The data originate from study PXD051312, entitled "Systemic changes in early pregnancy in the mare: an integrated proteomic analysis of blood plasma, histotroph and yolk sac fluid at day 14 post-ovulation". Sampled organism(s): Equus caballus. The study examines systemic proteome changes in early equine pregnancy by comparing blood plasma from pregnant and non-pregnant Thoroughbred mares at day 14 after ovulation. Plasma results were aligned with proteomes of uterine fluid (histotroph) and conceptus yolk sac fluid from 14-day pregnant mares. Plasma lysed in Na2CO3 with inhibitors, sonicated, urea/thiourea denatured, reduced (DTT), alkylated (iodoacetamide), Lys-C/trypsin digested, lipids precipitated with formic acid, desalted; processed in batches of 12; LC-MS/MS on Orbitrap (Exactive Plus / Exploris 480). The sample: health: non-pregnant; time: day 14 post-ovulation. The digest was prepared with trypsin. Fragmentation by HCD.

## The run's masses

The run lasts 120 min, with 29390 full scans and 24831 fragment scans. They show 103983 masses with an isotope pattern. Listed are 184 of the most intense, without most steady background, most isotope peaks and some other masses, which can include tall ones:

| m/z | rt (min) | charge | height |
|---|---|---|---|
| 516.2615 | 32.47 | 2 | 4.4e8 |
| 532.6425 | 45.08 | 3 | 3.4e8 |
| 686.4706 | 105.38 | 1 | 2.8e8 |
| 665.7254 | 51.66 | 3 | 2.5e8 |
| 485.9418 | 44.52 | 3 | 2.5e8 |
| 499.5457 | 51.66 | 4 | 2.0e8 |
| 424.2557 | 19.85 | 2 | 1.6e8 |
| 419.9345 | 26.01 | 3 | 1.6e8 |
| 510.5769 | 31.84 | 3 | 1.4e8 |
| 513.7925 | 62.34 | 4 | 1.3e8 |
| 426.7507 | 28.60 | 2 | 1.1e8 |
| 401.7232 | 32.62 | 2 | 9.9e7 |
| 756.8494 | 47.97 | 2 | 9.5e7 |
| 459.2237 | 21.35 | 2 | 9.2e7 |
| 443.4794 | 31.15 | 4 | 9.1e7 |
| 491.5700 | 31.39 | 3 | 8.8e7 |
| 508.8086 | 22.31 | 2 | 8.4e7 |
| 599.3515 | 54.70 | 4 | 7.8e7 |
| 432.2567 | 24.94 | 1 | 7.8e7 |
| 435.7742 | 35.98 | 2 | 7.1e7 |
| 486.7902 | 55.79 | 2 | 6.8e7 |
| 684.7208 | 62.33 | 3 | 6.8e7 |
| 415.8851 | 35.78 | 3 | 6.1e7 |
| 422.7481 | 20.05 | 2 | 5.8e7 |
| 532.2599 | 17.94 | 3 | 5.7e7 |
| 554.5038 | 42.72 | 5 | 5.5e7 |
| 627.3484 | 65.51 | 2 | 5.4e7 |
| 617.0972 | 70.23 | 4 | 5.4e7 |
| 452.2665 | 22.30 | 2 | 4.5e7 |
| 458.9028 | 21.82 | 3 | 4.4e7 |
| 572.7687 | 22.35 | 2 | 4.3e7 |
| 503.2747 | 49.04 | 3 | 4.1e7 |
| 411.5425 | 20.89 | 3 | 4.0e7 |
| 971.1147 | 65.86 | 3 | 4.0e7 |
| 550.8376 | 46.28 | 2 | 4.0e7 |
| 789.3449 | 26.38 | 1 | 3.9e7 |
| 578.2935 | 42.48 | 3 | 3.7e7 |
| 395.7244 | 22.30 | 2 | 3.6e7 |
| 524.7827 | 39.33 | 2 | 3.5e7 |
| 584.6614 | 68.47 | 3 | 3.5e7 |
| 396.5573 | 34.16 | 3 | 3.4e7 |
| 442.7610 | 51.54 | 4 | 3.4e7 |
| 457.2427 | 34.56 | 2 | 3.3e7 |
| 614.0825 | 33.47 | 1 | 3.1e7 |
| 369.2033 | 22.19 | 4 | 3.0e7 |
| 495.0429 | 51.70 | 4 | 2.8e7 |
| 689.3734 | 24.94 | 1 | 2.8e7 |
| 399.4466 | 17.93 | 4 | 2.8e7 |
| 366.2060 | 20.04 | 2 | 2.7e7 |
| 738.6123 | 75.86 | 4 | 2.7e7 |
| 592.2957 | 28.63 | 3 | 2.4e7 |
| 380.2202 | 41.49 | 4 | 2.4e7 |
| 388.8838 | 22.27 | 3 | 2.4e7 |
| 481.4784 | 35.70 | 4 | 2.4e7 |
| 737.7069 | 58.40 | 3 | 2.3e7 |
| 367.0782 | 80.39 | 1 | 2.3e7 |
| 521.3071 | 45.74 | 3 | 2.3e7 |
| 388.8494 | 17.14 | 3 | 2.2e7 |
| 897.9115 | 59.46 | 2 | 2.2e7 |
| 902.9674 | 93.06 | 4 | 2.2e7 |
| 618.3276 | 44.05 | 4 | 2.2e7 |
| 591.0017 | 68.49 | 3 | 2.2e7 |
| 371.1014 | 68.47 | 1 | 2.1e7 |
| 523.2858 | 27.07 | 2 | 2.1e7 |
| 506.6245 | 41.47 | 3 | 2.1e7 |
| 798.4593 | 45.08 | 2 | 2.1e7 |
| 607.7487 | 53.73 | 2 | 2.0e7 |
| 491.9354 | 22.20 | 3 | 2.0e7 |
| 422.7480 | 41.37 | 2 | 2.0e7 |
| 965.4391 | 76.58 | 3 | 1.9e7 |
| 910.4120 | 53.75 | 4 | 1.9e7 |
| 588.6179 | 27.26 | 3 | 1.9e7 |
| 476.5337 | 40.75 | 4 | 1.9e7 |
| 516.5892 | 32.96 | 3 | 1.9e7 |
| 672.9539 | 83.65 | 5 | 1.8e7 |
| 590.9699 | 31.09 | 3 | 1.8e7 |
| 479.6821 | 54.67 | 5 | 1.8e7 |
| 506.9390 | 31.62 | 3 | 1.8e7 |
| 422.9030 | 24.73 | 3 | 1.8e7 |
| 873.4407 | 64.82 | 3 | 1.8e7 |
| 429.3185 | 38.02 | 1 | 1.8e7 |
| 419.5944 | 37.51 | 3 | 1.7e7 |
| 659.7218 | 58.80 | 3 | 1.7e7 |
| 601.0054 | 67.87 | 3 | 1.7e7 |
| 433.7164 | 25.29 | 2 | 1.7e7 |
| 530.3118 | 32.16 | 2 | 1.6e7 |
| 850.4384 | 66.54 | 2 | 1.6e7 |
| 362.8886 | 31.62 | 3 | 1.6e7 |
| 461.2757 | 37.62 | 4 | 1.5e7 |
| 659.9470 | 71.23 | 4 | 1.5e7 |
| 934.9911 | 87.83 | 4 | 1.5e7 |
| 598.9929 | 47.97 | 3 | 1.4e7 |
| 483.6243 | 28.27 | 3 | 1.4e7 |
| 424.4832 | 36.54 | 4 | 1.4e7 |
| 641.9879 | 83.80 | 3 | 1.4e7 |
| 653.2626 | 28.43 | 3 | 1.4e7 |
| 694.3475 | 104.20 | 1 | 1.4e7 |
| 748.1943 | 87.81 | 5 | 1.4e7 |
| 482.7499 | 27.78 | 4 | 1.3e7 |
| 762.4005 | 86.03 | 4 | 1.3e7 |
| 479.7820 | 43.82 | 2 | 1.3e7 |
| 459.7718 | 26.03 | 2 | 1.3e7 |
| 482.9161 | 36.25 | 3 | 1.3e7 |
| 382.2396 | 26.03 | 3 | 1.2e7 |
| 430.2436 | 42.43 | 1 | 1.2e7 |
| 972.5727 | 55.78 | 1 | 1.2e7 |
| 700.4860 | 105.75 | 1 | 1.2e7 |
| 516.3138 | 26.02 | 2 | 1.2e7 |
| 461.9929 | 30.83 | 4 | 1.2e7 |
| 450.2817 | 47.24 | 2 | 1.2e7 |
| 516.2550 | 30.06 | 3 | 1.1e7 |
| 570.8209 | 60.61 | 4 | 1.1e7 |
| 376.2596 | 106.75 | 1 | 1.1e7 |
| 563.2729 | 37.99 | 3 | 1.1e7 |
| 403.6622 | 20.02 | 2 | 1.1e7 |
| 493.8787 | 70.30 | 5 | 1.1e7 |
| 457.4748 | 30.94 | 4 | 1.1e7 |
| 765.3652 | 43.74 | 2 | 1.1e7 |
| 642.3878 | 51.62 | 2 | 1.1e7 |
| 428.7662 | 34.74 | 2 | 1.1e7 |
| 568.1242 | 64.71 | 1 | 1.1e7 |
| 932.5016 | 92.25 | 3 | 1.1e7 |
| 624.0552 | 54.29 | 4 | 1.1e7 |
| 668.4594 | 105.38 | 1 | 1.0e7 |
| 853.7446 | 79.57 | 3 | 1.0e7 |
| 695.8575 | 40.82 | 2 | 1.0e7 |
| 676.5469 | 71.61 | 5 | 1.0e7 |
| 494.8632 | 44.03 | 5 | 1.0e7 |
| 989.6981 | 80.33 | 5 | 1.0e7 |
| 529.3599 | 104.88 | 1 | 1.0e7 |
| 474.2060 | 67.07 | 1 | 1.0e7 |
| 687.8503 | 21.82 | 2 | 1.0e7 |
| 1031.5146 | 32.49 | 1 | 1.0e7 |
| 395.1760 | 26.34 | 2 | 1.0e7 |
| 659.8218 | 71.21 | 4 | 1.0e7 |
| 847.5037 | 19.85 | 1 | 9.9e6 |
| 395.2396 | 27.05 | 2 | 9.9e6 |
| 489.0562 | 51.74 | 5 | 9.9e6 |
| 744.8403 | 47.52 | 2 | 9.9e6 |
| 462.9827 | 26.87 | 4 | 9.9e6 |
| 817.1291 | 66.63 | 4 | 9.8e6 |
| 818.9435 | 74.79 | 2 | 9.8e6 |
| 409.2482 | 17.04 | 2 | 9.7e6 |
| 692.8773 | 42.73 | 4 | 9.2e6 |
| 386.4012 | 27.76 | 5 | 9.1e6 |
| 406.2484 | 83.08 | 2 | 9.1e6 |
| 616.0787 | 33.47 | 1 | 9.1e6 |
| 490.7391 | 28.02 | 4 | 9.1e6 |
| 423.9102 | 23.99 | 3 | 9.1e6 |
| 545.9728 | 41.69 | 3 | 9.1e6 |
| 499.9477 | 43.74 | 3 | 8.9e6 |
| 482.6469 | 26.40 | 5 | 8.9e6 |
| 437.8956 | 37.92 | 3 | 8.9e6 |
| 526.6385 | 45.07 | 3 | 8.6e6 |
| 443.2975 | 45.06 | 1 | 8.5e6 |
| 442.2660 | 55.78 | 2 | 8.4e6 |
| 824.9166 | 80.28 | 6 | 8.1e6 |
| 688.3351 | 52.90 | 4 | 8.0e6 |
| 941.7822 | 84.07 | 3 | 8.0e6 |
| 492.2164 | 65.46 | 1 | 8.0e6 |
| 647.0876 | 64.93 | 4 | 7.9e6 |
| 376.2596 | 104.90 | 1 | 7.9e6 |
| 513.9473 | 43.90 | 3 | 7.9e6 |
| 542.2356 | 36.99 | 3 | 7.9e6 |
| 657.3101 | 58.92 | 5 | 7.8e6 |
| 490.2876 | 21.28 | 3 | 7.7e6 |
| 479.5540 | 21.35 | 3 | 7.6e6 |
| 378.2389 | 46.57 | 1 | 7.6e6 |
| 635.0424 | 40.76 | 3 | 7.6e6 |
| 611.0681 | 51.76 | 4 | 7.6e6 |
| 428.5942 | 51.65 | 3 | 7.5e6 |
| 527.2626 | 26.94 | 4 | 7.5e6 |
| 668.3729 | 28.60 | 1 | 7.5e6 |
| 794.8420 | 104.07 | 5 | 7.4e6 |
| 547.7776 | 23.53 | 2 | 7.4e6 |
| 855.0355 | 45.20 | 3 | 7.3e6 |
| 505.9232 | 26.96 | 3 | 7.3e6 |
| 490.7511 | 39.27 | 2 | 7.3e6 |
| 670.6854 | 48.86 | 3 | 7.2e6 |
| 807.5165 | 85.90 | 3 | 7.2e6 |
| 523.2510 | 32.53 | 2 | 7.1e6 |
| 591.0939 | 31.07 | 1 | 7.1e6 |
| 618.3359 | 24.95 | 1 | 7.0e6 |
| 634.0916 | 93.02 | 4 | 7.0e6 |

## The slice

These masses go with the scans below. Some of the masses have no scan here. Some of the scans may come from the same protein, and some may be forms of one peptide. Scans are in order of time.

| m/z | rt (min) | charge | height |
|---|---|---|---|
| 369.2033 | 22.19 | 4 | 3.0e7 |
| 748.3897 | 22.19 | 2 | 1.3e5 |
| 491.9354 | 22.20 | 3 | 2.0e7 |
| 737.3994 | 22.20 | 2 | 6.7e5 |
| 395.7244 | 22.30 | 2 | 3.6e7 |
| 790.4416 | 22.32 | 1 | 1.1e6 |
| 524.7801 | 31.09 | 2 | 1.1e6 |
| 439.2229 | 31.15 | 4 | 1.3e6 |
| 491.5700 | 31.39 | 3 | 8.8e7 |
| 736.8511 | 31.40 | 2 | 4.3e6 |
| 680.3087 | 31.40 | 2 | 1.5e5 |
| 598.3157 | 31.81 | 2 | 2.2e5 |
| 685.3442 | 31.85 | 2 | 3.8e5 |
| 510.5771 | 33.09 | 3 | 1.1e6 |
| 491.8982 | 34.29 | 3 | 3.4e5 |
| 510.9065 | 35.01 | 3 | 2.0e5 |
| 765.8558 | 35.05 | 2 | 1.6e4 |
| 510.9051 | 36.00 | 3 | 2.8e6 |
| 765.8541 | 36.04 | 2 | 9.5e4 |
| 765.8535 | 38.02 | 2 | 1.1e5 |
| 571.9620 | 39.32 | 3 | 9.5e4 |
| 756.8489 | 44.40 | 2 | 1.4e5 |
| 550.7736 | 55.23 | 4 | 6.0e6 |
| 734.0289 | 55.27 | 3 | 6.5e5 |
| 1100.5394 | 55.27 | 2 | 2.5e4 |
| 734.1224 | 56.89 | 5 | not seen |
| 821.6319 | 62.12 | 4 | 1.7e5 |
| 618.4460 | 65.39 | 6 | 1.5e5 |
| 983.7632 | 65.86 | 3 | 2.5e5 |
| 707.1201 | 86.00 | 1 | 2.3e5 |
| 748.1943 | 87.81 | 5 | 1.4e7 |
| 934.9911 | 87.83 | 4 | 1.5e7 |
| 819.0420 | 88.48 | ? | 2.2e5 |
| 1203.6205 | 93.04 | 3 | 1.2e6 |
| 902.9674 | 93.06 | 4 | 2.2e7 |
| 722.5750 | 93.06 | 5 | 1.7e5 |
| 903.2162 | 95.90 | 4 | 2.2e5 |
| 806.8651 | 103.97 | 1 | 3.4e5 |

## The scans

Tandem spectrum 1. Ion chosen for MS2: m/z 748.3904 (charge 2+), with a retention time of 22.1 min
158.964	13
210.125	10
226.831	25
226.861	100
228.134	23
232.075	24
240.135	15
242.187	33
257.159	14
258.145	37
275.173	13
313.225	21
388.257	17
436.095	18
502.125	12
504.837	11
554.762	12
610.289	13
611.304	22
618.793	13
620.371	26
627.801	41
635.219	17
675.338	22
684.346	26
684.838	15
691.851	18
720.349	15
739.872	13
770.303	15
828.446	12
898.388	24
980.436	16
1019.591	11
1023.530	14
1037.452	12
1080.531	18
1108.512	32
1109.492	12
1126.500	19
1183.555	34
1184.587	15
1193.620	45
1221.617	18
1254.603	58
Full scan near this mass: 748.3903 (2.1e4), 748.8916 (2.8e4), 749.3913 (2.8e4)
Ion assignments:
ion	m/z
y(2)	275.173
y(3)	388.257
y(8)	1023.530
y(9)	1183.555
y(10)	1254.603
y(10)²⁺	627.801
y(11)²⁺	691.851
b(2)	242.187
b(3)	313.225
b(6)	770.303
b(7)	898.388
b(9)	1108.512
b(9)²⁺	554.762
b(10)	1221.617
b(10)²⁺	611.304
b(11)²⁺	675.338
y(2)-H2O	257.159
y(2)-NH3	258.145
y(10)-H2O²⁺	618.793
a(9)	1080.531
a(10)	1193.620
prec-NH3²⁺	739.872
internal AC[Carbamidomethyl]	232.075
Sequence: LKAC[Carbamidomethyl]C[Carbamidomethyl]DKPLLQK and a sodium ion in place of a proton (+21.982 Da), position not fixed by the fragments, probable
Source protein: Albumin (ALB, P35747)

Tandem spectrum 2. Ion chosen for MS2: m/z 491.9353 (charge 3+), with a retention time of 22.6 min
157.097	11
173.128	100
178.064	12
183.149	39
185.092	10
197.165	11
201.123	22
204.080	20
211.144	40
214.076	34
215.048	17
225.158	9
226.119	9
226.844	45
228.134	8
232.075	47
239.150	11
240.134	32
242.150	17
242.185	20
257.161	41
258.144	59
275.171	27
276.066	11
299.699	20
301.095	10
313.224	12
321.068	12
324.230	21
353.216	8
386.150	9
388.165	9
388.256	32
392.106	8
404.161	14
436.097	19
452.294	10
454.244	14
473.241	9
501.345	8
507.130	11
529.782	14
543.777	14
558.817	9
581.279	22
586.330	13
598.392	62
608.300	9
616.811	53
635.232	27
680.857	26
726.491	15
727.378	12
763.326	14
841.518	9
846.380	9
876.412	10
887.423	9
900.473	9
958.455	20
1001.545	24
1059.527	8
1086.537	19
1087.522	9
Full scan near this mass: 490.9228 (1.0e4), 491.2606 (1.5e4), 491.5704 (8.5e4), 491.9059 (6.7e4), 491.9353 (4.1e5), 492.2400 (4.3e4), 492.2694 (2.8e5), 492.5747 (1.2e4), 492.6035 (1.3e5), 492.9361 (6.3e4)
Against scan 1, this peptide measures about 21.98 Da lighter. Recurring here: scan 1's b(2), b(3), y(2) and y(3). Shifted by that mass, divided by the ion's charge: scan 1's b(7) to 876.412, b(9) to 1086.537, b(9)²⁺ to 543.777, y(8) to 1001.545, y(10)²⁺ to 616.811.
Ion assignments:
ion	m/z
y(2)	275.171
y(3)	388.256
y(4)	501.345
y(5)	598.392
y(5)²⁺	299.699
y(6)	726.491
y(7)	841.518
y(8)	1001.545
y(10)²⁺	616.811
y(11)²⁺	680.857
y(11)³⁺	454.244
b(2)	242.185
b(3)	313.224
b(7)	876.412
b(9)	1086.537
b(9)²⁺	543.777
y(2)-H2O	257.161
y(2)-NH3	258.144
y(10)-NH3²⁺	608.300
b(2)-NH3	225.158
internal PLL	324.230
internal AC[Carbamidomethyl]C[Carbamidomethyl]	392.106
internal C[Carbamidomethyl]DK	404.161
internal C[Carbamidomethyl]C[Carbamidomethyl]D	436.097
internal AC[Carbamidomethyl]C[Carbamidomethyl]D	507.130
Sequence: LKAC[Carbamidomethyl]C[Carbamidomethyl]DKPLLQK, confident
Source protein: Albumin (ALB, P35747)

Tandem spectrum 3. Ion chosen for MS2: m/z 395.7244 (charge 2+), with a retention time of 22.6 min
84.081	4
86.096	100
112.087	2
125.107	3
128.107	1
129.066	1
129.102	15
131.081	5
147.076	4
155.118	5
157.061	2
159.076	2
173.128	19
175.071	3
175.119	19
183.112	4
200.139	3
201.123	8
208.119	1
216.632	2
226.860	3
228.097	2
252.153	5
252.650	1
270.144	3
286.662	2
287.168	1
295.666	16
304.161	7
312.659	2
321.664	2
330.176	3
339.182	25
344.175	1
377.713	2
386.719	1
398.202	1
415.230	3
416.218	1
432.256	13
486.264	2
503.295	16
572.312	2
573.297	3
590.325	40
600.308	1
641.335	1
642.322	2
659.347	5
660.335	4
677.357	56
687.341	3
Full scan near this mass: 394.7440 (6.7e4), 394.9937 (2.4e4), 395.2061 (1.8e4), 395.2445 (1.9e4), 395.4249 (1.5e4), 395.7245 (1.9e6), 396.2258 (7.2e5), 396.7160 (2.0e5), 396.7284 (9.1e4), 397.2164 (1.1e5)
Ion assignments:
ion	m/z
y(1)	175.119
y(2)	304.161
y(3)	432.256
y(4)	503.295
y(4)²⁺	252.153
y(5)	590.325
y(5)²⁺	295.666
y(6)	677.357
y(6)²⁺	339.182
b(2)	201.123
y(3)-NH3	415.230
y(4)-NH3	486.264
y(5)-H2O	572.312
y(5)-NH3	573.297
y(5)-H2O²⁺	286.662
y(6)-H2O	659.347
y(6)-NH3	660.335
y(6)-H2O²⁺	330.176
b(2)-H2O	183.112
b(3)-H2O	270.144
a(2)	173.128
prec-H2O²⁺	386.719
internal SA-CO	131.081
internal SS-CO	147.076
internal SS-H2O	157.061
internal SA	159.076
internal SS	175.071
internal AK	200.139
imm(K-NH3)	84.081
imm(L/I)	86.096
imm(R-NH3)	112.087
Sequence: LSSAKER, confident
Source protein: Albumin (ALB, P35747)

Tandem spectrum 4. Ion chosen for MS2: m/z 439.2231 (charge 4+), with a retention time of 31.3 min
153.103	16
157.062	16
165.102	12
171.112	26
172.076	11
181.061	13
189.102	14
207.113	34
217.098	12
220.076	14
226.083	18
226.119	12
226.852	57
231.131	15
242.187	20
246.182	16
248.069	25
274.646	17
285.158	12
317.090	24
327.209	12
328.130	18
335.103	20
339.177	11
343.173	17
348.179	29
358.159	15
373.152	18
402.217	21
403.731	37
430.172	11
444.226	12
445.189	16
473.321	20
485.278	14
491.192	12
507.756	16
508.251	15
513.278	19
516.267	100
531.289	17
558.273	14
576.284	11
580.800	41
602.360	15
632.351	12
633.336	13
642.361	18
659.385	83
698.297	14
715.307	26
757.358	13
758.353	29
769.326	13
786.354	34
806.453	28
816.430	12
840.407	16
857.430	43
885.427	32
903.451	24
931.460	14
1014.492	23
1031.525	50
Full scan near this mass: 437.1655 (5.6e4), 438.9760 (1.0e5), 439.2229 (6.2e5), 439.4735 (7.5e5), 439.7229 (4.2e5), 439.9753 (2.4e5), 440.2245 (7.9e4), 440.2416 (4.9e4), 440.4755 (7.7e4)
Ion assignments:
ion	m/z
y(2)	246.182
y(4)	473.321
y(5)	602.360
y(6)	659.385
y(7)	806.453
y(7)²⁺	403.731
y(9)	1031.525
y(9)²⁺	516.267
b(2)	242.187
b(3)	402.217
b(5)	576.284
y(6)-NH3	642.361
y(9)-NH3	1014.492
y(9)-NH3²⁺	507.756
y(10)-H2O²⁺	580.800
b(5)-H2O	558.273
internal C[Carbamidomethyl]SS-H2O	317.090
internal C[Carbamidomethyl]SS	335.103
internal GER	343.173
internal FQN[Ammonia-loss]	373.152
internal QN[Ammonia-loss]FG	430.172
Sequence: LKC[Carbamidomethyl]SSFQN[Ammonia-loss]FGERAVK, possible; else LKC[Carbamidomethyl]SSFQ[Ammonia-loss]NFGERAVK, unlikely
Source protein: Albumin (ALB, P35747), if the peptide is right

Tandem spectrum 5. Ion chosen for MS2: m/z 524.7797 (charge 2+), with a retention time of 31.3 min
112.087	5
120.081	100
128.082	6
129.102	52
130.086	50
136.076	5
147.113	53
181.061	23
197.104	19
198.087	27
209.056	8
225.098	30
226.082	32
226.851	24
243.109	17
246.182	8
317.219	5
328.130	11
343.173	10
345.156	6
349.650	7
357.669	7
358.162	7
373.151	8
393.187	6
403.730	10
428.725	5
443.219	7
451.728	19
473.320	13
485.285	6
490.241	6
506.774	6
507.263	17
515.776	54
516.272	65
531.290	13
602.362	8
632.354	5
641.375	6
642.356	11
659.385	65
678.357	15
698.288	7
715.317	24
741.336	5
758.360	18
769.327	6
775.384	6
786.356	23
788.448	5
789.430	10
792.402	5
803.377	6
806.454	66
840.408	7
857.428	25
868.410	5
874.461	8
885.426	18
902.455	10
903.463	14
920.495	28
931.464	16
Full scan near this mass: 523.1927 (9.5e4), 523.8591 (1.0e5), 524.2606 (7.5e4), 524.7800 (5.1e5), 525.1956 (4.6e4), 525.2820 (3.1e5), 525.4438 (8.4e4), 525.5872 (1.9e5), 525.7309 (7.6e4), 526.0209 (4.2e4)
Ion assignments:
ion	m/z
y(1)	147.113
y(2)	246.182
y(3)	317.219
y(4)	473.320
y(5)	602.362
y(6)	659.385
y(7)	806.454
y(7)²⁺	403.730
y(8)	920.495
b(2)	243.109
b(7)	803.377
b(8)	902.455
b(8)²⁺	451.728
y(1)-H2O	129.102
y(1)-NH3	130.086
y(6)-H2O	641.375
y(6)-NH3	642.356
y(7)-H2O	788.448
y(7)-NH3	789.430
y(8)-NH3	903.463
b(2)-H2O	225.098
b(2)-NH3	226.082
b(3)-NH3	373.151
b(6)-NH3	715.317
b(6)-H2O²⁺	357.669
b(6)-NH3²⁺	358.162
b(7)-NH3	786.356
b(7)-H2O²⁺	393.187
b(8)-NH3	885.426
b(8)-NH3²⁺	443.219
a(7)	775.384
prec-H2O²⁺	515.776
prec-NH3²⁺	516.272
internal GER	343.173
internal FGER	490.241
imm(R-NH3)	112.087
imm(F)	120.081
Sequence: QNFGERAVK, confident
Source protein: Albumin (ALB, P35747)

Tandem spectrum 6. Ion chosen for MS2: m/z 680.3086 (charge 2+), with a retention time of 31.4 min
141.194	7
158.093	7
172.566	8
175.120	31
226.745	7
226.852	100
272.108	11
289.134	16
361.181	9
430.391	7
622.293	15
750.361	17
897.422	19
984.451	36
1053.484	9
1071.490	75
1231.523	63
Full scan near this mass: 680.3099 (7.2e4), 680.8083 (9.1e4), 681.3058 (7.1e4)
Ion assignments:
ion	m/z
y(1)	175.120
y(3)	361.181
y(5)	622.293
y(6)	750.361
y(7)	897.422
y(8)	984.451
y(9)	1071.490
y(10)	1231.523
b(2)	289.134
y(1)-NH3	158.093
y(9)-H2O	1053.484
b(2)-NH3	272.108
Sequence: KC[Carbamidomethyl]SSFQNFGER, confident
Source protein: Albumin (ALB, P35747)

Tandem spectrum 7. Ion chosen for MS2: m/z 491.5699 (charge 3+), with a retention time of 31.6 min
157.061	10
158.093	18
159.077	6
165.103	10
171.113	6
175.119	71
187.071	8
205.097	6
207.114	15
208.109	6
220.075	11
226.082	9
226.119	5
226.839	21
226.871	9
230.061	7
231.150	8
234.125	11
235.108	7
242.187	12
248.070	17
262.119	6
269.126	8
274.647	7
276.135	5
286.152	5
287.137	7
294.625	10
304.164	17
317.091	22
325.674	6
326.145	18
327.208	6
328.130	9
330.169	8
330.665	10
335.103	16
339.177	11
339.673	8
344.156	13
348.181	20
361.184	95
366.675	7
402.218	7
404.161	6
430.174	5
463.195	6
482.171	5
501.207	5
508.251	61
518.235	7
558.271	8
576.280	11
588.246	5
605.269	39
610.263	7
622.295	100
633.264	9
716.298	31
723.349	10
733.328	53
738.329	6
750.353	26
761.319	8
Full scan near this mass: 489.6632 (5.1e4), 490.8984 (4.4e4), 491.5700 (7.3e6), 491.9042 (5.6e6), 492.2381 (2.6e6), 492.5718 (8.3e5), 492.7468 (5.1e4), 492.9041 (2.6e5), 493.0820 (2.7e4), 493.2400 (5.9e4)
Compared with scan 6, the neutral mass is about 113.09 Da heavier. The two peak together, so the shorter may have broken off the longer in the ion source. Recurring here: scan 6's y(1), y(3), y(5) and y(6). Moved by the same mass: scan 6's b(2) to 402.218 (b(3) here).
Ion assignments:
ion	m/z
y(1)	175.119
y(2)	304.164
y(3)	361.184
y(4)	508.251
y(5)	622.295
y(6)	750.353
b(2)	242.187
b(3)	402.218
b(5)	576.280
b(6)	723.349
y(1)-NH3	158.093
y(2)-H2O	286.152
y(2)-NH3	287.137
y(3)-NH3	344.156
y(5)-NH3	605.269
y(6)-NH3	733.328
y(6)-H2O²⁺	366.675
b(5)-H2O	558.271
internal GE-CO	159.077
internal GE	187.071
internal FG	205.097
internal SF-CO	207.114
internal C[Carbamidomethyl]S-CO	220.075
internal C[Carbamidomethyl]S-H2O	230.061
internal NF-CO	234.125
internal SF	235.108
internal C[Carbamidomethyl]S	248.070
internal NF	262.119
internal FQ	276.135
internal C[Carbamidomethyl]SS-H2O	317.091
internal C[Carbamidomethyl]SS	335.103
internal KC[Carbamidomethyl]SS	463.195
internal C[Carbamidomethyl]SSF	482.171
Sequence: LKC[Carbamidomethyl]SSFQNFGER, confident
Source protein: Albumin (ALB, P35747)

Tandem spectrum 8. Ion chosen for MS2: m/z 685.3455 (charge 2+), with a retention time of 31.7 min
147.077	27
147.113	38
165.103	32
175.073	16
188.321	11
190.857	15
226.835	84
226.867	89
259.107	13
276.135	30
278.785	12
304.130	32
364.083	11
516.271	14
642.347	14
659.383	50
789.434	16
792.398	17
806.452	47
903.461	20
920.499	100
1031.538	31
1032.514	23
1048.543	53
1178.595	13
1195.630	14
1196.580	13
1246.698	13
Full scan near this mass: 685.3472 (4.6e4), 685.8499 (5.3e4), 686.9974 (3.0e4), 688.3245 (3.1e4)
Against scan 5, this peptide measures about 321.13 Da heavier. Recurring here: scan 5's y(1), y(6), y(7) and y(8).
Ion assignments:
ion	m/z
y(1)	147.113
y(6)	659.383
y(7)	806.452
y(8)	920.499
y(9)	1048.543
y(10)	1195.630
b(2)	175.073
y(6)-NH3	642.347
y(7)-NH3	789.434
y(8)-NH3	903.461
y(9)-NH3	1031.538
y(9)-NH3²⁺	516.271
y(10)-NH3	1178.595
b(3)-H2O	304.130
a(2)	147.077
internal FQ	276.135
Sequence: SSFQNFGERAVK, confident
Source protein: Albumin (ALB, P35747)

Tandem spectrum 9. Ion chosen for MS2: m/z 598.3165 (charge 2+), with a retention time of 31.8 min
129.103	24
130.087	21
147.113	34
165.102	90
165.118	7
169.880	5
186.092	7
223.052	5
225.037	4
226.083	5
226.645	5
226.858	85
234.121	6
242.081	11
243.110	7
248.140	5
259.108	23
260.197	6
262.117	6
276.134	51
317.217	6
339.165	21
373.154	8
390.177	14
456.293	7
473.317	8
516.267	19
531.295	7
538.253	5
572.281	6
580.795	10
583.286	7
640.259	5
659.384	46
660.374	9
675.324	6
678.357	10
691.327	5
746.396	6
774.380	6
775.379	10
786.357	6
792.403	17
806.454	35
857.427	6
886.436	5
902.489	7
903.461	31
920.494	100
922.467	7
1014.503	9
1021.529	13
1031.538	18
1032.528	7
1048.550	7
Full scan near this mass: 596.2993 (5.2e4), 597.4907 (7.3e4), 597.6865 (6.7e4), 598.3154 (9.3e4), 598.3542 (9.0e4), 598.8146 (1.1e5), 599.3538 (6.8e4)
Compared with scan 5, this peptide measures about 147.07 Da heavier. Recurring here: scan 5's y(1), y(3), y(4), y(6), y(7) and y(8). Moved by the same mass: scan 5's b(2) to 390.177 (b(3) here).
Ion assignments:
ion	m/z
y(1)	147.113
y(3)	317.217
y(4)	473.317
y(6)	659.384
y(7)	806.454
y(8)	920.494
y(9)	1048.550
b(2)	276.134
b(3)	390.177
y(1)-H2O	129.103
y(1)-NH3	130.087
y(4)-NH3	456.293
y(8)-H2O	902.489
y(8)-NH3	903.461
y(9)-NH3	1031.538
y(9)-NH3²⁺	516.267
b(2)-NH3	259.108
b(3)-NH3	373.154
a(2)	248.140
internal NF-CO	234.121
internal QN	243.110
internal NF	262.117
Sequence: FQNFGERAVK, confident
Source protein: Albumin (ALB, P35747)

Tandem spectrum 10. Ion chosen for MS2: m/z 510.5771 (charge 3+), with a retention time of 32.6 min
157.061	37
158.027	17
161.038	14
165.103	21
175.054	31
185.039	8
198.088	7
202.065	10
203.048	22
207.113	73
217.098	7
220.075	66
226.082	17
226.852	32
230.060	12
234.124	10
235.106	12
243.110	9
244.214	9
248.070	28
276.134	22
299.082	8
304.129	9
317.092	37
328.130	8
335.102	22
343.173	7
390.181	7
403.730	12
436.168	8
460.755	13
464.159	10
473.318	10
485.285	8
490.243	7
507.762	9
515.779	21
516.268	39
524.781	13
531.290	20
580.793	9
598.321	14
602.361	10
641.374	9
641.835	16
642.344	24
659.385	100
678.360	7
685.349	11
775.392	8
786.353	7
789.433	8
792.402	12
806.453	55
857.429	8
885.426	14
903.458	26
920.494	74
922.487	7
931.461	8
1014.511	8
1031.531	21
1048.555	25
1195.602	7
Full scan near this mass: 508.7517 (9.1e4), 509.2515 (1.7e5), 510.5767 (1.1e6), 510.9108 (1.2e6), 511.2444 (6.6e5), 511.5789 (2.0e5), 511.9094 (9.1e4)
Compared with scan 8, the neutral mass is about 160.03 Da heavier. Recurring here: scan 8's y(6), y(7), y(8) and y(9). Moved by the same mass: scan 8's b(2) to 335.102 (b(3) here).
Ion assignments:
ion	m/z
y(4)	473.318
y(5)	602.361
y(6)	659.385
y(7)	806.453
y(7)²⁺	403.730
y(8)	920.494
y(8)²⁺	460.755
y(9)	1048.555
y(9)²⁺	524.781
y(10)²⁺	598.321
y(11)²⁺	641.835
y(12)²⁺	685.349
b(2)	248.070
b(3)	335.102
y(6)-H2O	641.374
y(7)-NH3	789.433
y(8)-NH3	903.458
y(9)-NH3	1031.531
y(9)-H2O²⁺	515.779
y(9)-NH3²⁺	516.268
b(2)-H2O	230.060
b(3)-H2O	317.092
b(4)-H2O	464.159
a(2)	220.075
internal SF-CO	207.113
internal SF-H2O	217.098
internal SF	235.106
internal QN	243.110
internal FQ	276.134
internal GER	343.173
internal FQN	390.181
internal FGER	490.243
Sequence: C[Carbamidomethyl]SSFQNFGERAVK, confident
Source protein: Albumin (ALB, P35747)

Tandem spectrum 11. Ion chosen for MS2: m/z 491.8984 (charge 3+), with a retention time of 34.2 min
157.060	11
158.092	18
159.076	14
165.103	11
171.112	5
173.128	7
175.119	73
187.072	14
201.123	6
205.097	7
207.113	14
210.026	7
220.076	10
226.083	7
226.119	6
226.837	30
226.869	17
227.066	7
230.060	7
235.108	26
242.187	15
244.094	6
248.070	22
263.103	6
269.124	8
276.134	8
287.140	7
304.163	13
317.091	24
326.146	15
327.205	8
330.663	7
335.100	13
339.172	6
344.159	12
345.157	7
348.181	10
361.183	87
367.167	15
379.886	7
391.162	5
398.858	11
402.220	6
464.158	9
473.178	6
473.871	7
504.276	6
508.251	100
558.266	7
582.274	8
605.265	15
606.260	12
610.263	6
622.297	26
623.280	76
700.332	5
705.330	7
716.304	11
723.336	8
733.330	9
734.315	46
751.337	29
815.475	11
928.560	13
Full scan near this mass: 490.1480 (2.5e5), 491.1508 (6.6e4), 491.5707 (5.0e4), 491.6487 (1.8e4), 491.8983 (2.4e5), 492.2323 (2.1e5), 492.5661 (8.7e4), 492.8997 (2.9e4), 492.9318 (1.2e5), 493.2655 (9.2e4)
Compared with scan 7, this peptide measures about 0.99 Da heavier. Recurring here: that scan's b(2), b(3), y(1), y(2), y(3) and y(4). Shifted by that mass: scan 7's y(5) to 623.280, y(6) to 751.337.
Ion assignments:
ion	m/z
y(1)	175.119
y(2)	304.163
y(3)	361.183
y(4)	508.251
y(5)	623.280
y(6)	751.337
b(2)	242.187
b(3)	402.220
y(1)-NH3	158.092
y(3)-NH3	344.159
y(5)-H2O	605.265
y(5)-NH3	606.260
y(6)-H2O	733.330
y(6)-NH3	734.315
y(6)-H2O²⁺	367.167
b(5)-H2O	558.266
b(6)-H2O	705.330
internal GE-CO	159.076
internal GE	187.072
internal FG	205.097
internal SF-CO	207.113
internal C[Carbamidomethyl]S-CO	220.076
internal C[Carbamidomethyl]S-H2O	230.060
internal SF	235.108
internal QN[Deamidated]	244.094
internal C[Carbamidomethyl]S	248.070
internal N[Deamidated]F	263.103
internal FQ	276.134
internal C[Carbamidomethyl]SS-H2O	317.091
internal C[Carbamidomethyl]SS	335.100
internal FQN[Deamidated]	391.162
Sequence: LKC[Carbamidomethyl]SSFQN[Deamidated]FGER, probable
Source protein: Albumin (ALB, P35747)

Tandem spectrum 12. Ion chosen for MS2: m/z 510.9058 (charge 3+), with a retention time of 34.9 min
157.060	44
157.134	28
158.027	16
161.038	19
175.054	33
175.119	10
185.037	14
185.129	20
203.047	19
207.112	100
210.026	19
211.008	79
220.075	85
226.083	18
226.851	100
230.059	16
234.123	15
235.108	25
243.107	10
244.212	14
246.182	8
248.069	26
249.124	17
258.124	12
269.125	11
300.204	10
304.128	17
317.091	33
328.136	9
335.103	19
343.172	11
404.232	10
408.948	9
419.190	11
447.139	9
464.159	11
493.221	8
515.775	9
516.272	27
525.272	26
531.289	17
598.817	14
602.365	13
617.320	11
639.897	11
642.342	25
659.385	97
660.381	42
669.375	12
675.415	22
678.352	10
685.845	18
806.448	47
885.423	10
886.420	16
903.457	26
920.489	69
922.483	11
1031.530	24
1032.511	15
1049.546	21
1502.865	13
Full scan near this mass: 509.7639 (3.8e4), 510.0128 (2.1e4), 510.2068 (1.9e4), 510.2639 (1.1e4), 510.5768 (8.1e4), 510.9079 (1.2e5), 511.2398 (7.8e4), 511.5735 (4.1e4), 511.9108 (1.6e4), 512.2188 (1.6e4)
Relative to scan 10, this peptide measures about 0.99 Da heavier. The peaks in common include that scan's b(2), b(3), y(5), y(6), y(7) and y(8). Shifted by that mass, divided by the ion's charge: that scan's y(9) to 1049.546, y(9)²⁺ to 525.272, y(10)²⁺ to 598.817, y(12)²⁺ to 685.845.
Ion assignments:
ion	m/z
y(2)	246.182
y(5)	602.365
y(6)	659.385
y(7)	806.448
y(8)	920.489
y(9)	1049.546
y(9)²⁺	525.272
y(10)²⁺	598.817
y(12)²⁺	685.845
b(2)	248.069
b(3)	335.103
y(8)-NH3	903.457
y(9)-H2O	1031.530
y(9)-NH3	1032.511
y(9)-H2O²⁺	516.272
b(2)-H2O	230.059
b(3)-H2O	317.091
b(4)-H2O	464.159
a(2)	220.075
internal GER	343.172
Sequence: C[Carbamidomethyl]SSFQ[Deamidated]NFGERAVK, probable; else C[Carbamidomethyl]SSFQN[Deamidated]FGERAVK, unlikely
Source protein: Albumin (ALB, P35747)

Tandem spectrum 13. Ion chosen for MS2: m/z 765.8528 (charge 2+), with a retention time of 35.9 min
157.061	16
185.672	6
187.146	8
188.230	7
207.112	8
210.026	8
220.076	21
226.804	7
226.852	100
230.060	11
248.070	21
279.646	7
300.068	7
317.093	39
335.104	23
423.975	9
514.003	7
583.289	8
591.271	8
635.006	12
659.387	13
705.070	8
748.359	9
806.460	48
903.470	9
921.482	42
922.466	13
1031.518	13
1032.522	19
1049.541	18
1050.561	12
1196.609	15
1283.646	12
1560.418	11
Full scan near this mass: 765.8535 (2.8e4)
The same neutral mass as scan 12, at another charge. A modification may sit on another residue here, which would move the fragments between the two sites. The peaks in common include scan 12's b(2), b(3), y(6), y(7) and y(9).
Ion assignments:
ion	m/z
y(6)	659.387
y(7)	806.460
y(8)	921.482
y(9)	1049.541
y(10)	1196.609
y(11)	1283.646
b(2)	248.070
b(3)	335.104
y(8)-H2O	903.470
y(9)-NH3	1032.522
b(2)-H2O	230.060
b(3)-H2O	317.093
a(2)	220.076
Sequence: C[Carbamidomethyl]SSFQN[Deamidated]FGERAVK, confident
Source protein: Albumin (ALB, P35747)

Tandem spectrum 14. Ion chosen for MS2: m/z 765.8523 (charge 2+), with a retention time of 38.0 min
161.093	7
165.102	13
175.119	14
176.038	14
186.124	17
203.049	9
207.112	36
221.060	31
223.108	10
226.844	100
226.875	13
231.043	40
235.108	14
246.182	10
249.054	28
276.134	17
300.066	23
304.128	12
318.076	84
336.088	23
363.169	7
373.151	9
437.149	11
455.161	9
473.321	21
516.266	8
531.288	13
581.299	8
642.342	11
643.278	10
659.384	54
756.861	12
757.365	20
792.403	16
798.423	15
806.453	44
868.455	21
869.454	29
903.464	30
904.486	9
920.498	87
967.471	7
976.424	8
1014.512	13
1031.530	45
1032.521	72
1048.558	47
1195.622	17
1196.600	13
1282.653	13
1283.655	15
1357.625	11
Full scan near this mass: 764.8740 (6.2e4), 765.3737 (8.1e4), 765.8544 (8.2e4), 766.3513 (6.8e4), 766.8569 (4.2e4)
Ion assignments: no assignments
Sequence: unassigned

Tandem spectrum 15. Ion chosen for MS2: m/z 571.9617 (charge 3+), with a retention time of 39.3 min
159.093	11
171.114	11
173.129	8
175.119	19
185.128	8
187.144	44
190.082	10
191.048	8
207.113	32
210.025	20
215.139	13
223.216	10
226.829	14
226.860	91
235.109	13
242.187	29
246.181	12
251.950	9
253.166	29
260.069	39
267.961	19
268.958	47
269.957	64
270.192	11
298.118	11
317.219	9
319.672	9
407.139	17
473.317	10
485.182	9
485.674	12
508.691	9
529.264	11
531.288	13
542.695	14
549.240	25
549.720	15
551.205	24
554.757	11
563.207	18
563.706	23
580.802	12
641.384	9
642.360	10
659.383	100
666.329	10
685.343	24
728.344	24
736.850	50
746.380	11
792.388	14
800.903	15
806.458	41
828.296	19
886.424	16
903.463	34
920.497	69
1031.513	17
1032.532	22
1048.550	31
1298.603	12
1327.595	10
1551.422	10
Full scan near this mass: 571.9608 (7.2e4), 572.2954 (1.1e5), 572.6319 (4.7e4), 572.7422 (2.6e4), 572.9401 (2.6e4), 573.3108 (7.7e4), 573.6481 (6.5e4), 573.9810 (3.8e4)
Relative to scan 10, this peptide measures about 184.15 Da heavier. The peaks in common include that scan's y(4), y(6), y(7), y(8), y(9) and y(12)²⁺.
Ion assignments:
ion	m/z
y(2)	246.181
y(3)	317.219
y(4)	473.317
y(6)	659.383
y(7)	806.458
y(8)	920.497
y(9)	1048.550
y(12)²⁺	685.343
y(13)²⁺	736.850
y(14)²⁺	800.903
b(2)	242.187
b(6)	666.329
y(6)-H2O	641.384
y(6)-NH3	642.360
y(8)-NH3	903.463
y(9)-NH3	1031.513
y(13)-NH3²⁺	728.344
y(14)-NH3²⁺	792.388
Sequence: LKCSSFQNFGERAVK, confident
Source protein: Albumin (ALB, P35747)

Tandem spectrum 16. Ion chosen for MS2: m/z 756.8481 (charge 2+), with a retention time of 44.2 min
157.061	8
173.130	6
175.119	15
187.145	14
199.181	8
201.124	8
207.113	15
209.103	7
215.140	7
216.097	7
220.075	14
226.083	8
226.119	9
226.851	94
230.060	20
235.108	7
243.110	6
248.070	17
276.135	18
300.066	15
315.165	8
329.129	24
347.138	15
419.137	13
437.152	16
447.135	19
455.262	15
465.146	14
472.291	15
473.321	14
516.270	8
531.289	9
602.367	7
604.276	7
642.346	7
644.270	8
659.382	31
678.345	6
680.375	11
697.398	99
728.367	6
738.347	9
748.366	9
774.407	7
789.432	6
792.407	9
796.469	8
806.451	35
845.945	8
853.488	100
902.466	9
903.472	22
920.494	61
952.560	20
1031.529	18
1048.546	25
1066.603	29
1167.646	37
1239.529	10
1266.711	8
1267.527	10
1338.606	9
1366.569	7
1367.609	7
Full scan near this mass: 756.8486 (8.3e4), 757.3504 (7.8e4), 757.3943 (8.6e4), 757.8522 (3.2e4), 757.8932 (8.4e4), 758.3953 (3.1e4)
Ion assignments: no assignments
Sequence: unassigned

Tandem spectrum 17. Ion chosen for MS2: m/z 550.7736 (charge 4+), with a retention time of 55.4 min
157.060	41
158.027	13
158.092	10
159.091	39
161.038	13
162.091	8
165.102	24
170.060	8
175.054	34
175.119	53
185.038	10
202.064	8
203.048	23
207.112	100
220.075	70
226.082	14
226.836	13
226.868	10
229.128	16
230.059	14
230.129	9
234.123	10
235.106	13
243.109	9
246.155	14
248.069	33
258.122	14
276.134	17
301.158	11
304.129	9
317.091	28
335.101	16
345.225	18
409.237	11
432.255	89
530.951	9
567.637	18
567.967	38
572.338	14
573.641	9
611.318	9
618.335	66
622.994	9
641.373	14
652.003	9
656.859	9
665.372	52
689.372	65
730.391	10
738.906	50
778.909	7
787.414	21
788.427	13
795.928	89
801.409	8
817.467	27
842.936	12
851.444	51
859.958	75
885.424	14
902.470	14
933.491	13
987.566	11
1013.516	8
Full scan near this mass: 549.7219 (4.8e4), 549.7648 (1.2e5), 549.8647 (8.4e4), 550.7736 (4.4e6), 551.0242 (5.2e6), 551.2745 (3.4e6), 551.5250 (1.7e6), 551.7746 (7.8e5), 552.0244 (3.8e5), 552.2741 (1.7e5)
Relative to scan 10, the neutral mass is about 670.36 Da heavier. Recurring here: scan 10's b(2) and b(3). Moved by the same mass, divided by the ion's charge: scan 10's y(7)²⁺ to 738.906 (y(13)²⁺ here), y(8)²⁺ to 795.928 (y(14)²⁺ here), y(9)²⁺ to 859.958 (y(15)²⁺ here), y(10)²⁺ to 933.491 (y(16)²⁺ here).
Ion assignments:
ion	m/z
y(1)	175.119
y(2)	246.155
y(3)	345.225
y(4)	432.255
y(5)	618.335
y(6)	689.372
y(7)	817.467
y(7)²⁺	409.237
y(9)	987.566
y(10)²⁺	572.338
y(12)²⁺	665.372
y(13)²⁺	738.906
y(14)²⁺	795.928
y(14)³⁺	530.951
y(15)²⁺	859.958
y(15)³⁺	573.641
y(16)²⁺	933.491
b(2)	248.069
b(3)	335.101
y(1)-NH3	158.092
y(2)-NH3	229.128
y(5)-NH3²⁺	301.158
y(12)-NH3²⁺	656.859
y(13)-NH3²⁺	730.391
y(14)-NH3²⁺	787.414
y(15)-NH3²⁺	851.444
b(2)-H2O	230.059
b(3)-H2O	317.091
a(2)	220.075
internal SF-CO	207.112
internal AW-CO	230.129
internal SF	235.106
internal QN	243.109
internal AW	258.122
internal FQ	276.134
imm(W)	159.091
Sequence: C[Carbamidomethyl]SSFQNFGERAVKAWSVAR, confident
Source protein: Albumin (ALB, P35747)

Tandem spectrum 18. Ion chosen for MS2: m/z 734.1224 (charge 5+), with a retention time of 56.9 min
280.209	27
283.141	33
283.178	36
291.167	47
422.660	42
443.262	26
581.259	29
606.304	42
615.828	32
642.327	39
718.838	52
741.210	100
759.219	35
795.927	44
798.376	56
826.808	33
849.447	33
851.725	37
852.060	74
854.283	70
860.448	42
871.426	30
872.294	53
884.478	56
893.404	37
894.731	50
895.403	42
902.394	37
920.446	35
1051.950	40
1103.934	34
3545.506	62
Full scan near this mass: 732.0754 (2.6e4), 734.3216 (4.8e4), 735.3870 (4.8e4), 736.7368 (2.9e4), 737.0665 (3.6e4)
Ion assignments:
ion	m/z
y(3)	291.167
y(6)	606.304
y(8)	871.426
y(12)²⁺	718.838
b(6)	759.219
b(7)	872.294
b(6)-H2O	741.210
b(7)-H2O	854.283
Sequence: EC[Carbamidomethyl]C[Carbamidomethyl]HGDLLEC[Carbamidomethyl]ADDRADLAKYIC[Carbamidomethyl]EHQDSISGK as its M+1 isotope, possible
Source protein: Albumin (ALB, P35747), if the peptide is right

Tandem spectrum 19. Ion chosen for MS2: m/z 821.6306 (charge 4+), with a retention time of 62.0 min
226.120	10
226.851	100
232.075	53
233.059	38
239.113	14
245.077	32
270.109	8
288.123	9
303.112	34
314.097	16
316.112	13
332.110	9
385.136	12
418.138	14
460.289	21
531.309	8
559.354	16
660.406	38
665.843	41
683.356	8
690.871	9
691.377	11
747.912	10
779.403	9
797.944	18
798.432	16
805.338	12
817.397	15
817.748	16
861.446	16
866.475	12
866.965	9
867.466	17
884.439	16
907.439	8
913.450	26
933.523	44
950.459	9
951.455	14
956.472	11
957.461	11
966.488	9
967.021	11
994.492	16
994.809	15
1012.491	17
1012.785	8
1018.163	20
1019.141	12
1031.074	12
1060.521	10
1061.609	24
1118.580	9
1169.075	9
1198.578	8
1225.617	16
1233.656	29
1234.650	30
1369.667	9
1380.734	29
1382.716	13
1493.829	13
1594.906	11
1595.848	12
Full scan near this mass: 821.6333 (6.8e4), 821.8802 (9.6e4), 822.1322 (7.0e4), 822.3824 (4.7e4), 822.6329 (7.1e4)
Ion assignments: no assignments
Sequence: not identified

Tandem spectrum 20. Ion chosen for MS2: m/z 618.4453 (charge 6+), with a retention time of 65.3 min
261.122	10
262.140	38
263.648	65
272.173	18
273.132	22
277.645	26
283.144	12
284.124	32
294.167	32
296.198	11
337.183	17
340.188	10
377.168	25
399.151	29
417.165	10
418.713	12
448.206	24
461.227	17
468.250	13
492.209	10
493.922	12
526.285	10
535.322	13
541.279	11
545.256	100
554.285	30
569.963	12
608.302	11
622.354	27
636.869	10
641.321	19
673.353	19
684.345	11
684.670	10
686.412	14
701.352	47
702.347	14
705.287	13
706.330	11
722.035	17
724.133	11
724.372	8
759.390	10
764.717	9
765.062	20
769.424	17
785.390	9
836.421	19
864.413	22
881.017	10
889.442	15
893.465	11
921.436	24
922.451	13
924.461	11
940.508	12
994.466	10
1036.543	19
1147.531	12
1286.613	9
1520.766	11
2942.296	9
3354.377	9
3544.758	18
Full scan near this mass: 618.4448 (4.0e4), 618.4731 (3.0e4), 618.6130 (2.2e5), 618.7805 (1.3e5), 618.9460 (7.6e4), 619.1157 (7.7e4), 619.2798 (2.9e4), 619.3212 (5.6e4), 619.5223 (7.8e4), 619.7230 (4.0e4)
Ion assignments:
ion	m/z
y(2)	262.140
y(3)	377.168
y(4)	448.206
y(5)	545.256
y(5)²⁺	273.132
y(6)	705.287
b(2)	294.167
b(4)	554.285
b(4)²⁺	277.645
b(5)	701.352
b(6)	864.413
b(7)	921.436
b(7)²⁺	461.227
b(9)	1147.531
b(12)	1520.766
a(4)	526.285
a(5)	673.353
a(6)	836.421
internal GPE	284.124
internal PEL	340.188
internal PADD	399.151
Sequence: RHPYFYGPELLFHAEEYKADFTEC[Carbamidomethyl]C[Carbamidomethyl]PADDK, probable
Source protein: Albumin (ALB, P35747)

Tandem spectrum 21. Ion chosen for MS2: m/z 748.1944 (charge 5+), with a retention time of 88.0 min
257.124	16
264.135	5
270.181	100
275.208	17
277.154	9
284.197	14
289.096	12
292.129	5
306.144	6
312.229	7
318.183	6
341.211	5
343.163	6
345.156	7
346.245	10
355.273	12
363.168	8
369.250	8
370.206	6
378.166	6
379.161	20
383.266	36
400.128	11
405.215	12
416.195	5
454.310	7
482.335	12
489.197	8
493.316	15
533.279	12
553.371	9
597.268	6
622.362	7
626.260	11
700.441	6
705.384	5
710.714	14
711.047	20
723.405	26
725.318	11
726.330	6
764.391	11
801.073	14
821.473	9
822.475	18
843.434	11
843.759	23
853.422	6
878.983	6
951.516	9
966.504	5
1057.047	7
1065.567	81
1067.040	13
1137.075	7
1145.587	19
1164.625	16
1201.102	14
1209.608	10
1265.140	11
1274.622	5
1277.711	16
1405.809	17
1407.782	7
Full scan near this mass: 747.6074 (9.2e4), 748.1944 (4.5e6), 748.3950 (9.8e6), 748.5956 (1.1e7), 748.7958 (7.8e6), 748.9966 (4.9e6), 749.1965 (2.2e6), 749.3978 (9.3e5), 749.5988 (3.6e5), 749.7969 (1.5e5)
Ion assignments:
ion	m/z
y(2)	275.208
y(3)	346.245
y(4)	493.316
y(5)	622.362
y(6)	723.405
y(7)	822.475
y(8)	951.516
y(9)	1065.567
y(9)²⁺	533.279
y(10)	1164.625
y(11)	1277.711
y(12)	1405.809
y(14)²⁺	821.473
y(15)²⁺	878.983
y(18)³⁺	710.714
y(19)²⁺	1145.587
y(20)²⁺	1209.608
b(3)	270.181
b(4)	383.266
b(5)	482.335
b(6)	553.371
b(7)	700.441
y(18)-NH3²⁺	1057.047
y(19)-NH3²⁺	1137.075
y(20)-NH3²⁺	1201.102
y(21)-NH3²⁺	1265.140
a(4)	355.273
internal QQ	257.124
internal QY-CO	264.135
internal YL	277.154
internal LVA	284.197
internal QC[Carbamidomethyl]	289.096
internal QY	292.129
internal AFS	306.144
internal VLV	312.229
internal VAF	318.183
internal VNE	343.163
internal FSQ-H2O	345.156
internal FSQ	363.168
internal LQQ	370.206
internal TEF	378.166
internal SQY	379.161
internal QYL	405.215
internal PFED	489.197
internal PFEDH	626.260
y(18)³⁺ M+1	711.047
Sequence: GLVLVAFSQYLQQC[Carbamidomethyl]PFEDHVKLVNEVTEFAKK, confident
Source protein: Albumin (ALB, P35747)

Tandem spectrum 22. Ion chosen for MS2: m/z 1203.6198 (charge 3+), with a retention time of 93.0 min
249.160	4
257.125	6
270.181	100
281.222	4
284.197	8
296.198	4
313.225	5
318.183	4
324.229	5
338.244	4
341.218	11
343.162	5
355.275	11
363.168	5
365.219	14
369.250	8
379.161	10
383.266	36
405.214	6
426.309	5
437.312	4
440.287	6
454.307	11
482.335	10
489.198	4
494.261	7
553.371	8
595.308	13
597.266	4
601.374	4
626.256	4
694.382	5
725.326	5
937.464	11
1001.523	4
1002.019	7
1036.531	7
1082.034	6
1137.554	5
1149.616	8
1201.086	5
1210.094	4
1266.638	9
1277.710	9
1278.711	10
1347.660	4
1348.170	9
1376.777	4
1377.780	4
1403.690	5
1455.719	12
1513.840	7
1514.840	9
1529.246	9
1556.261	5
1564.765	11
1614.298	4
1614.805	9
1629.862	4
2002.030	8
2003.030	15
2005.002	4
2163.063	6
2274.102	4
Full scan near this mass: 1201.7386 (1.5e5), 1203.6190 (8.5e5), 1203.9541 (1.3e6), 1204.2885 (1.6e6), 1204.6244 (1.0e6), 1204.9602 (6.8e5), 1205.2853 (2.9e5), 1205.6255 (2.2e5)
Against scan 21, this peptide measures about 128.10 Da lighter. Recurring here: that scan's b(3), b(4), b(5) and b(6). Moved by the same mass: that scan's y(4) to 365.219 (y(3) here), y(5) to 494.261 (y(4) here), y(6) to 595.308 (y(5) here), y(7) to 694.382 (y(6) here), y(9) to 937.464 (y(8) here).
Ion assignments:
ion	m/z
y(3)	365.219
y(4)	494.261
y(5)	595.308
y(6)	694.382
y(8)	937.464
y(9)	1036.531
y(10)	1149.616
y(11)	1277.710
y(12)	1376.777
y(13)	1513.840
y(17)	2002.030
y(17)²⁺	1001.523
y(22)²⁺	1347.660
b(3)	270.181
b(4)	383.266
b(5)	482.335
b(6)	553.371
y(20)-NH3²⁺	1201.086
b(28)-NH3²⁺	1614.298
internal QQ	257.125
internal LVA	284.197
internal VAF	318.183
internal VNE	343.162
internal FSQ	363.168
internal SQY	379.161
internal QYL	405.214
internal PFED	489.198
internal PFEDH	626.256
internal PFEDHV	725.326
y(17)²⁺ M+1	1002.019
y(11) M+1	1278.711
y(22)²⁺ M+1	1348.170
y(12) M+1	1377.780
y(13) M+1	1514.840
b(28)-NH3²⁺ M+1	1614.805
y(17) M+1	2003.030
Sequence: GLVLVAFSQYLQQC[Carbamidomethyl]PFEDHVKLVNEVTEFAK, confident
Source protein: Albumin (ALB, P35747)

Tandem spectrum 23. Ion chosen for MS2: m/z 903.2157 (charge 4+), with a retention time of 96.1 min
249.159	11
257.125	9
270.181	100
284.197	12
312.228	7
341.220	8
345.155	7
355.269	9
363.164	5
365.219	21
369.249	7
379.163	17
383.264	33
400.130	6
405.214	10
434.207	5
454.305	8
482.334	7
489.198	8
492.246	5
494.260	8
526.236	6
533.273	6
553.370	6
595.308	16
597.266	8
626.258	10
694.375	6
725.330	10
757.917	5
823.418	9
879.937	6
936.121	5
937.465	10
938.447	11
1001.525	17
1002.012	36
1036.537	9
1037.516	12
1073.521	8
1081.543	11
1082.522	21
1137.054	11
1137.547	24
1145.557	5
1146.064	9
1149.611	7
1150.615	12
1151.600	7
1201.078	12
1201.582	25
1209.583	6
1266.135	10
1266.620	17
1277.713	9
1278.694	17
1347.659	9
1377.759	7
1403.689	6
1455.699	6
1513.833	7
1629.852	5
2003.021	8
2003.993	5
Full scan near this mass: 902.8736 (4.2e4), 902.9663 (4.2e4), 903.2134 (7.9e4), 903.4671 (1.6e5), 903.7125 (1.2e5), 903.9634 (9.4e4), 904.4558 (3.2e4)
Against scan 22, the neutral mass is about 1.00 Da heavier. Recurring here: scan 22's b(3), b(4), b(5), b(6), y(3), y(4), y(5) and y(6). Moved by the same mass: scan 22's y(8) to 938.447, y(9) to 1037.516, y(10) to 1150.615, y(11) to 1278.694, y(12) to 1377.759.
Ion assignments:
ion	m/z
y(3)	365.219
y(4)	494.260
y(5)	595.308
y(6)	694.375
y(7)	823.418
y(8)	938.447
y(9)	1037.516
y(10)	1150.615
y(11)	1278.694
y(12)	1377.759
y(13)²⁺	757.917
y(14)	1629.852
y(15)²⁺	879.937
y(17)	2003.021
y(17)²⁺	1002.012
y(19)²⁺	1146.064
y(21)²⁺	1266.620
y(24)²⁺	1455.699
b(3)	270.181
b(4)	383.264
b(5)	482.334
b(6)	553.370
y(18)-NH3²⁺	1073.521
y(19)-H2O²⁺	1137.054
y(19)-NH3²⁺	1137.547
y(20)-H2O²⁺	1201.078
y(20)-NH3²⁺	1201.582
y(23)-NH3²⁺	1403.689
a(4)	355.269
internal QQ	257.125
internal LVA	284.197
internal VLV	312.228
internal FSQ-H2O	345.155
internal FSQ	363.164
internal SQY	379.163
internal QYL	405.214
internal AFSQ	434.207
internal PFED	489.198
internal SQYL	492.246
internal QYLQ	533.273
internal PFEDH	626.258
internal PFEDHV	725.330
Sequence: GLVLVAFSQYLQQC[Carbamidomethyl]PFEDHVKLVN[Deamidated]EVTEFAK, probable
Source protein: Albumin (ALB, P35747)

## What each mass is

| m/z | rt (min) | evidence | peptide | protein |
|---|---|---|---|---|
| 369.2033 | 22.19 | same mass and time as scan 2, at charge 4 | LKAC[Carbamidomethyl]C[Carbamidomethyl]DKPLLQK | ALB |
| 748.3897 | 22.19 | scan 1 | LKAC[Carbamidomethyl]C[Carbamidomethyl]DKPLLQK plus a sodium ion in place of a proton (+21.982 Da), site not determined | ALB |
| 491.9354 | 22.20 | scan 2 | LKAC[Carbamidomethyl]C[Carbamidomethyl]DKPLLQK | ALB |
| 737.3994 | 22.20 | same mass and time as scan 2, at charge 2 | LKAC[Carbamidomethyl]C[Carbamidomethyl]DKPLLQK | ALB |
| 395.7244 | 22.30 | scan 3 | LSSAKER | ALB |
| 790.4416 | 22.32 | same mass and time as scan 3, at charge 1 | LSSAKER | ALB |
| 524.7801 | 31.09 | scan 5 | QNFGERAVK | ALB |
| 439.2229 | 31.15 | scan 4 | LKC[Carbamidomethyl]SSFQN[Ammonia-loss]FGERAVK (only a guess) | ALB, if the peptide is right |
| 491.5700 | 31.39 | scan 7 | LKC[Carbamidomethyl]SSFQNFGER | ALB |
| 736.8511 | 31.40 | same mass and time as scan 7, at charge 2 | LKC[Carbamidomethyl]SSFQNFGER | ALB |
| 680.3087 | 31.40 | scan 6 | KC[Carbamidomethyl]SSFQNFGER | ALB |
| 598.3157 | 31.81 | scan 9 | FQNFGERAVK | ALB |
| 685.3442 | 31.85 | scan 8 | SSFQNFGERAVK | ALB |
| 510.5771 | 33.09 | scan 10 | C[Carbamidomethyl]SSFQNFGERAVK | ALB |
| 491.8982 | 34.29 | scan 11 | LKC[Carbamidomethyl]SSFQN[Deamidated]FGER | ALB |
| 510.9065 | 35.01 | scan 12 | C[Carbamidomethyl]SSFQ[Deamidated]NFGERAVK (site uncertain) | ALB |
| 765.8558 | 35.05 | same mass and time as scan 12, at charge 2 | C[Carbamidomethyl]SSFQ[Deamidated]NFGERAVK (site uncertain) | ALB |
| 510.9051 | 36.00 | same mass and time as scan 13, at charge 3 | C[Carbamidomethyl]SSFQN[Deamidated]FGERAVK | ALB |
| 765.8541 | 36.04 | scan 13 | C[Carbamidomethyl]SSFQN[Deamidated]FGERAVK | ALB |
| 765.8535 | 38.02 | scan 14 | unknown | - |
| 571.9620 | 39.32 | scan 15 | LKCSSFQNFGERAVK | ALB |
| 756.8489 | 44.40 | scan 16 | unknown | - |
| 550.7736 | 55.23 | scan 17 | C[Carbamidomethyl]SSFQNFGERAVKAWSVAR | ALB |
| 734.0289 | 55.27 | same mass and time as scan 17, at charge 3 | C[Carbamidomethyl]SSFQNFGERAVKAWSVAR | ALB |
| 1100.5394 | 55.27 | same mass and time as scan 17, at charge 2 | C[Carbamidomethyl]SSFQNFGERAVKAWSVAR | ALB |
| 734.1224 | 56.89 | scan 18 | EC[Carbamidomethyl]C[Carbamidomethyl]HGDLLEC[Carbamidomethyl]ADDRADLAKYIC[Carbamidomethyl]EHQDSISGK as its M+1 isotope (uncertain) | ALB, if the peptide is right |
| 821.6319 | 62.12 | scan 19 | unknown | - |
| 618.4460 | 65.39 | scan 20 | RHPYFYGPELLFHAEEYKADFTEC[Carbamidomethyl]C[Carbamidomethyl]PADDK | ALB |
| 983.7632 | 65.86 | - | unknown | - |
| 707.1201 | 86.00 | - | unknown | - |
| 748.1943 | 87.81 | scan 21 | GLVLVAFSQYLQQC[Carbamidomethyl]PFEDHVKLVNEVTEFAKK | ALB |
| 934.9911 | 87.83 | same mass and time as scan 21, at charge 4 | GLVLVAFSQYLQQC[Carbamidomethyl]PFEDHVKLVNEVTEFAKK | ALB |
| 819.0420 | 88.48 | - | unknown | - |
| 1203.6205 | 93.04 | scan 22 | GLVLVAFSQYLQQC[Carbamidomethyl]PFEDHVKLVNEVTEFAK | ALB |
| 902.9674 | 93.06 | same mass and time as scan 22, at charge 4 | GLVLVAFSQYLQQC[Carbamidomethyl]PFEDHVKLVNEVTEFAK | ALB |
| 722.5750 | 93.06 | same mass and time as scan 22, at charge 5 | GLVLVAFSQYLQQC[Carbamidomethyl]PFEDHVKLVNEVTEFAK | ALB |
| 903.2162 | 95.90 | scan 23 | GLVLVAFSQYLQQC[Carbamidomethyl]PFEDHVKLVN[Deamidated]EVTEFAK | ALB |
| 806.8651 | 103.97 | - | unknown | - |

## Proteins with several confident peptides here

- Scans 1, 2, 3, 5, 6, 7, 8, 9, 10, 11, 12, 13, 15, 17, 20, 21, 22 and 23: 13 peptides of Albumin (ALB, P35747). These scans cover residues 45-76, 168-197, 214-241 and 298-309 of its 607 residues. Scans 4 and 18 may belong here too.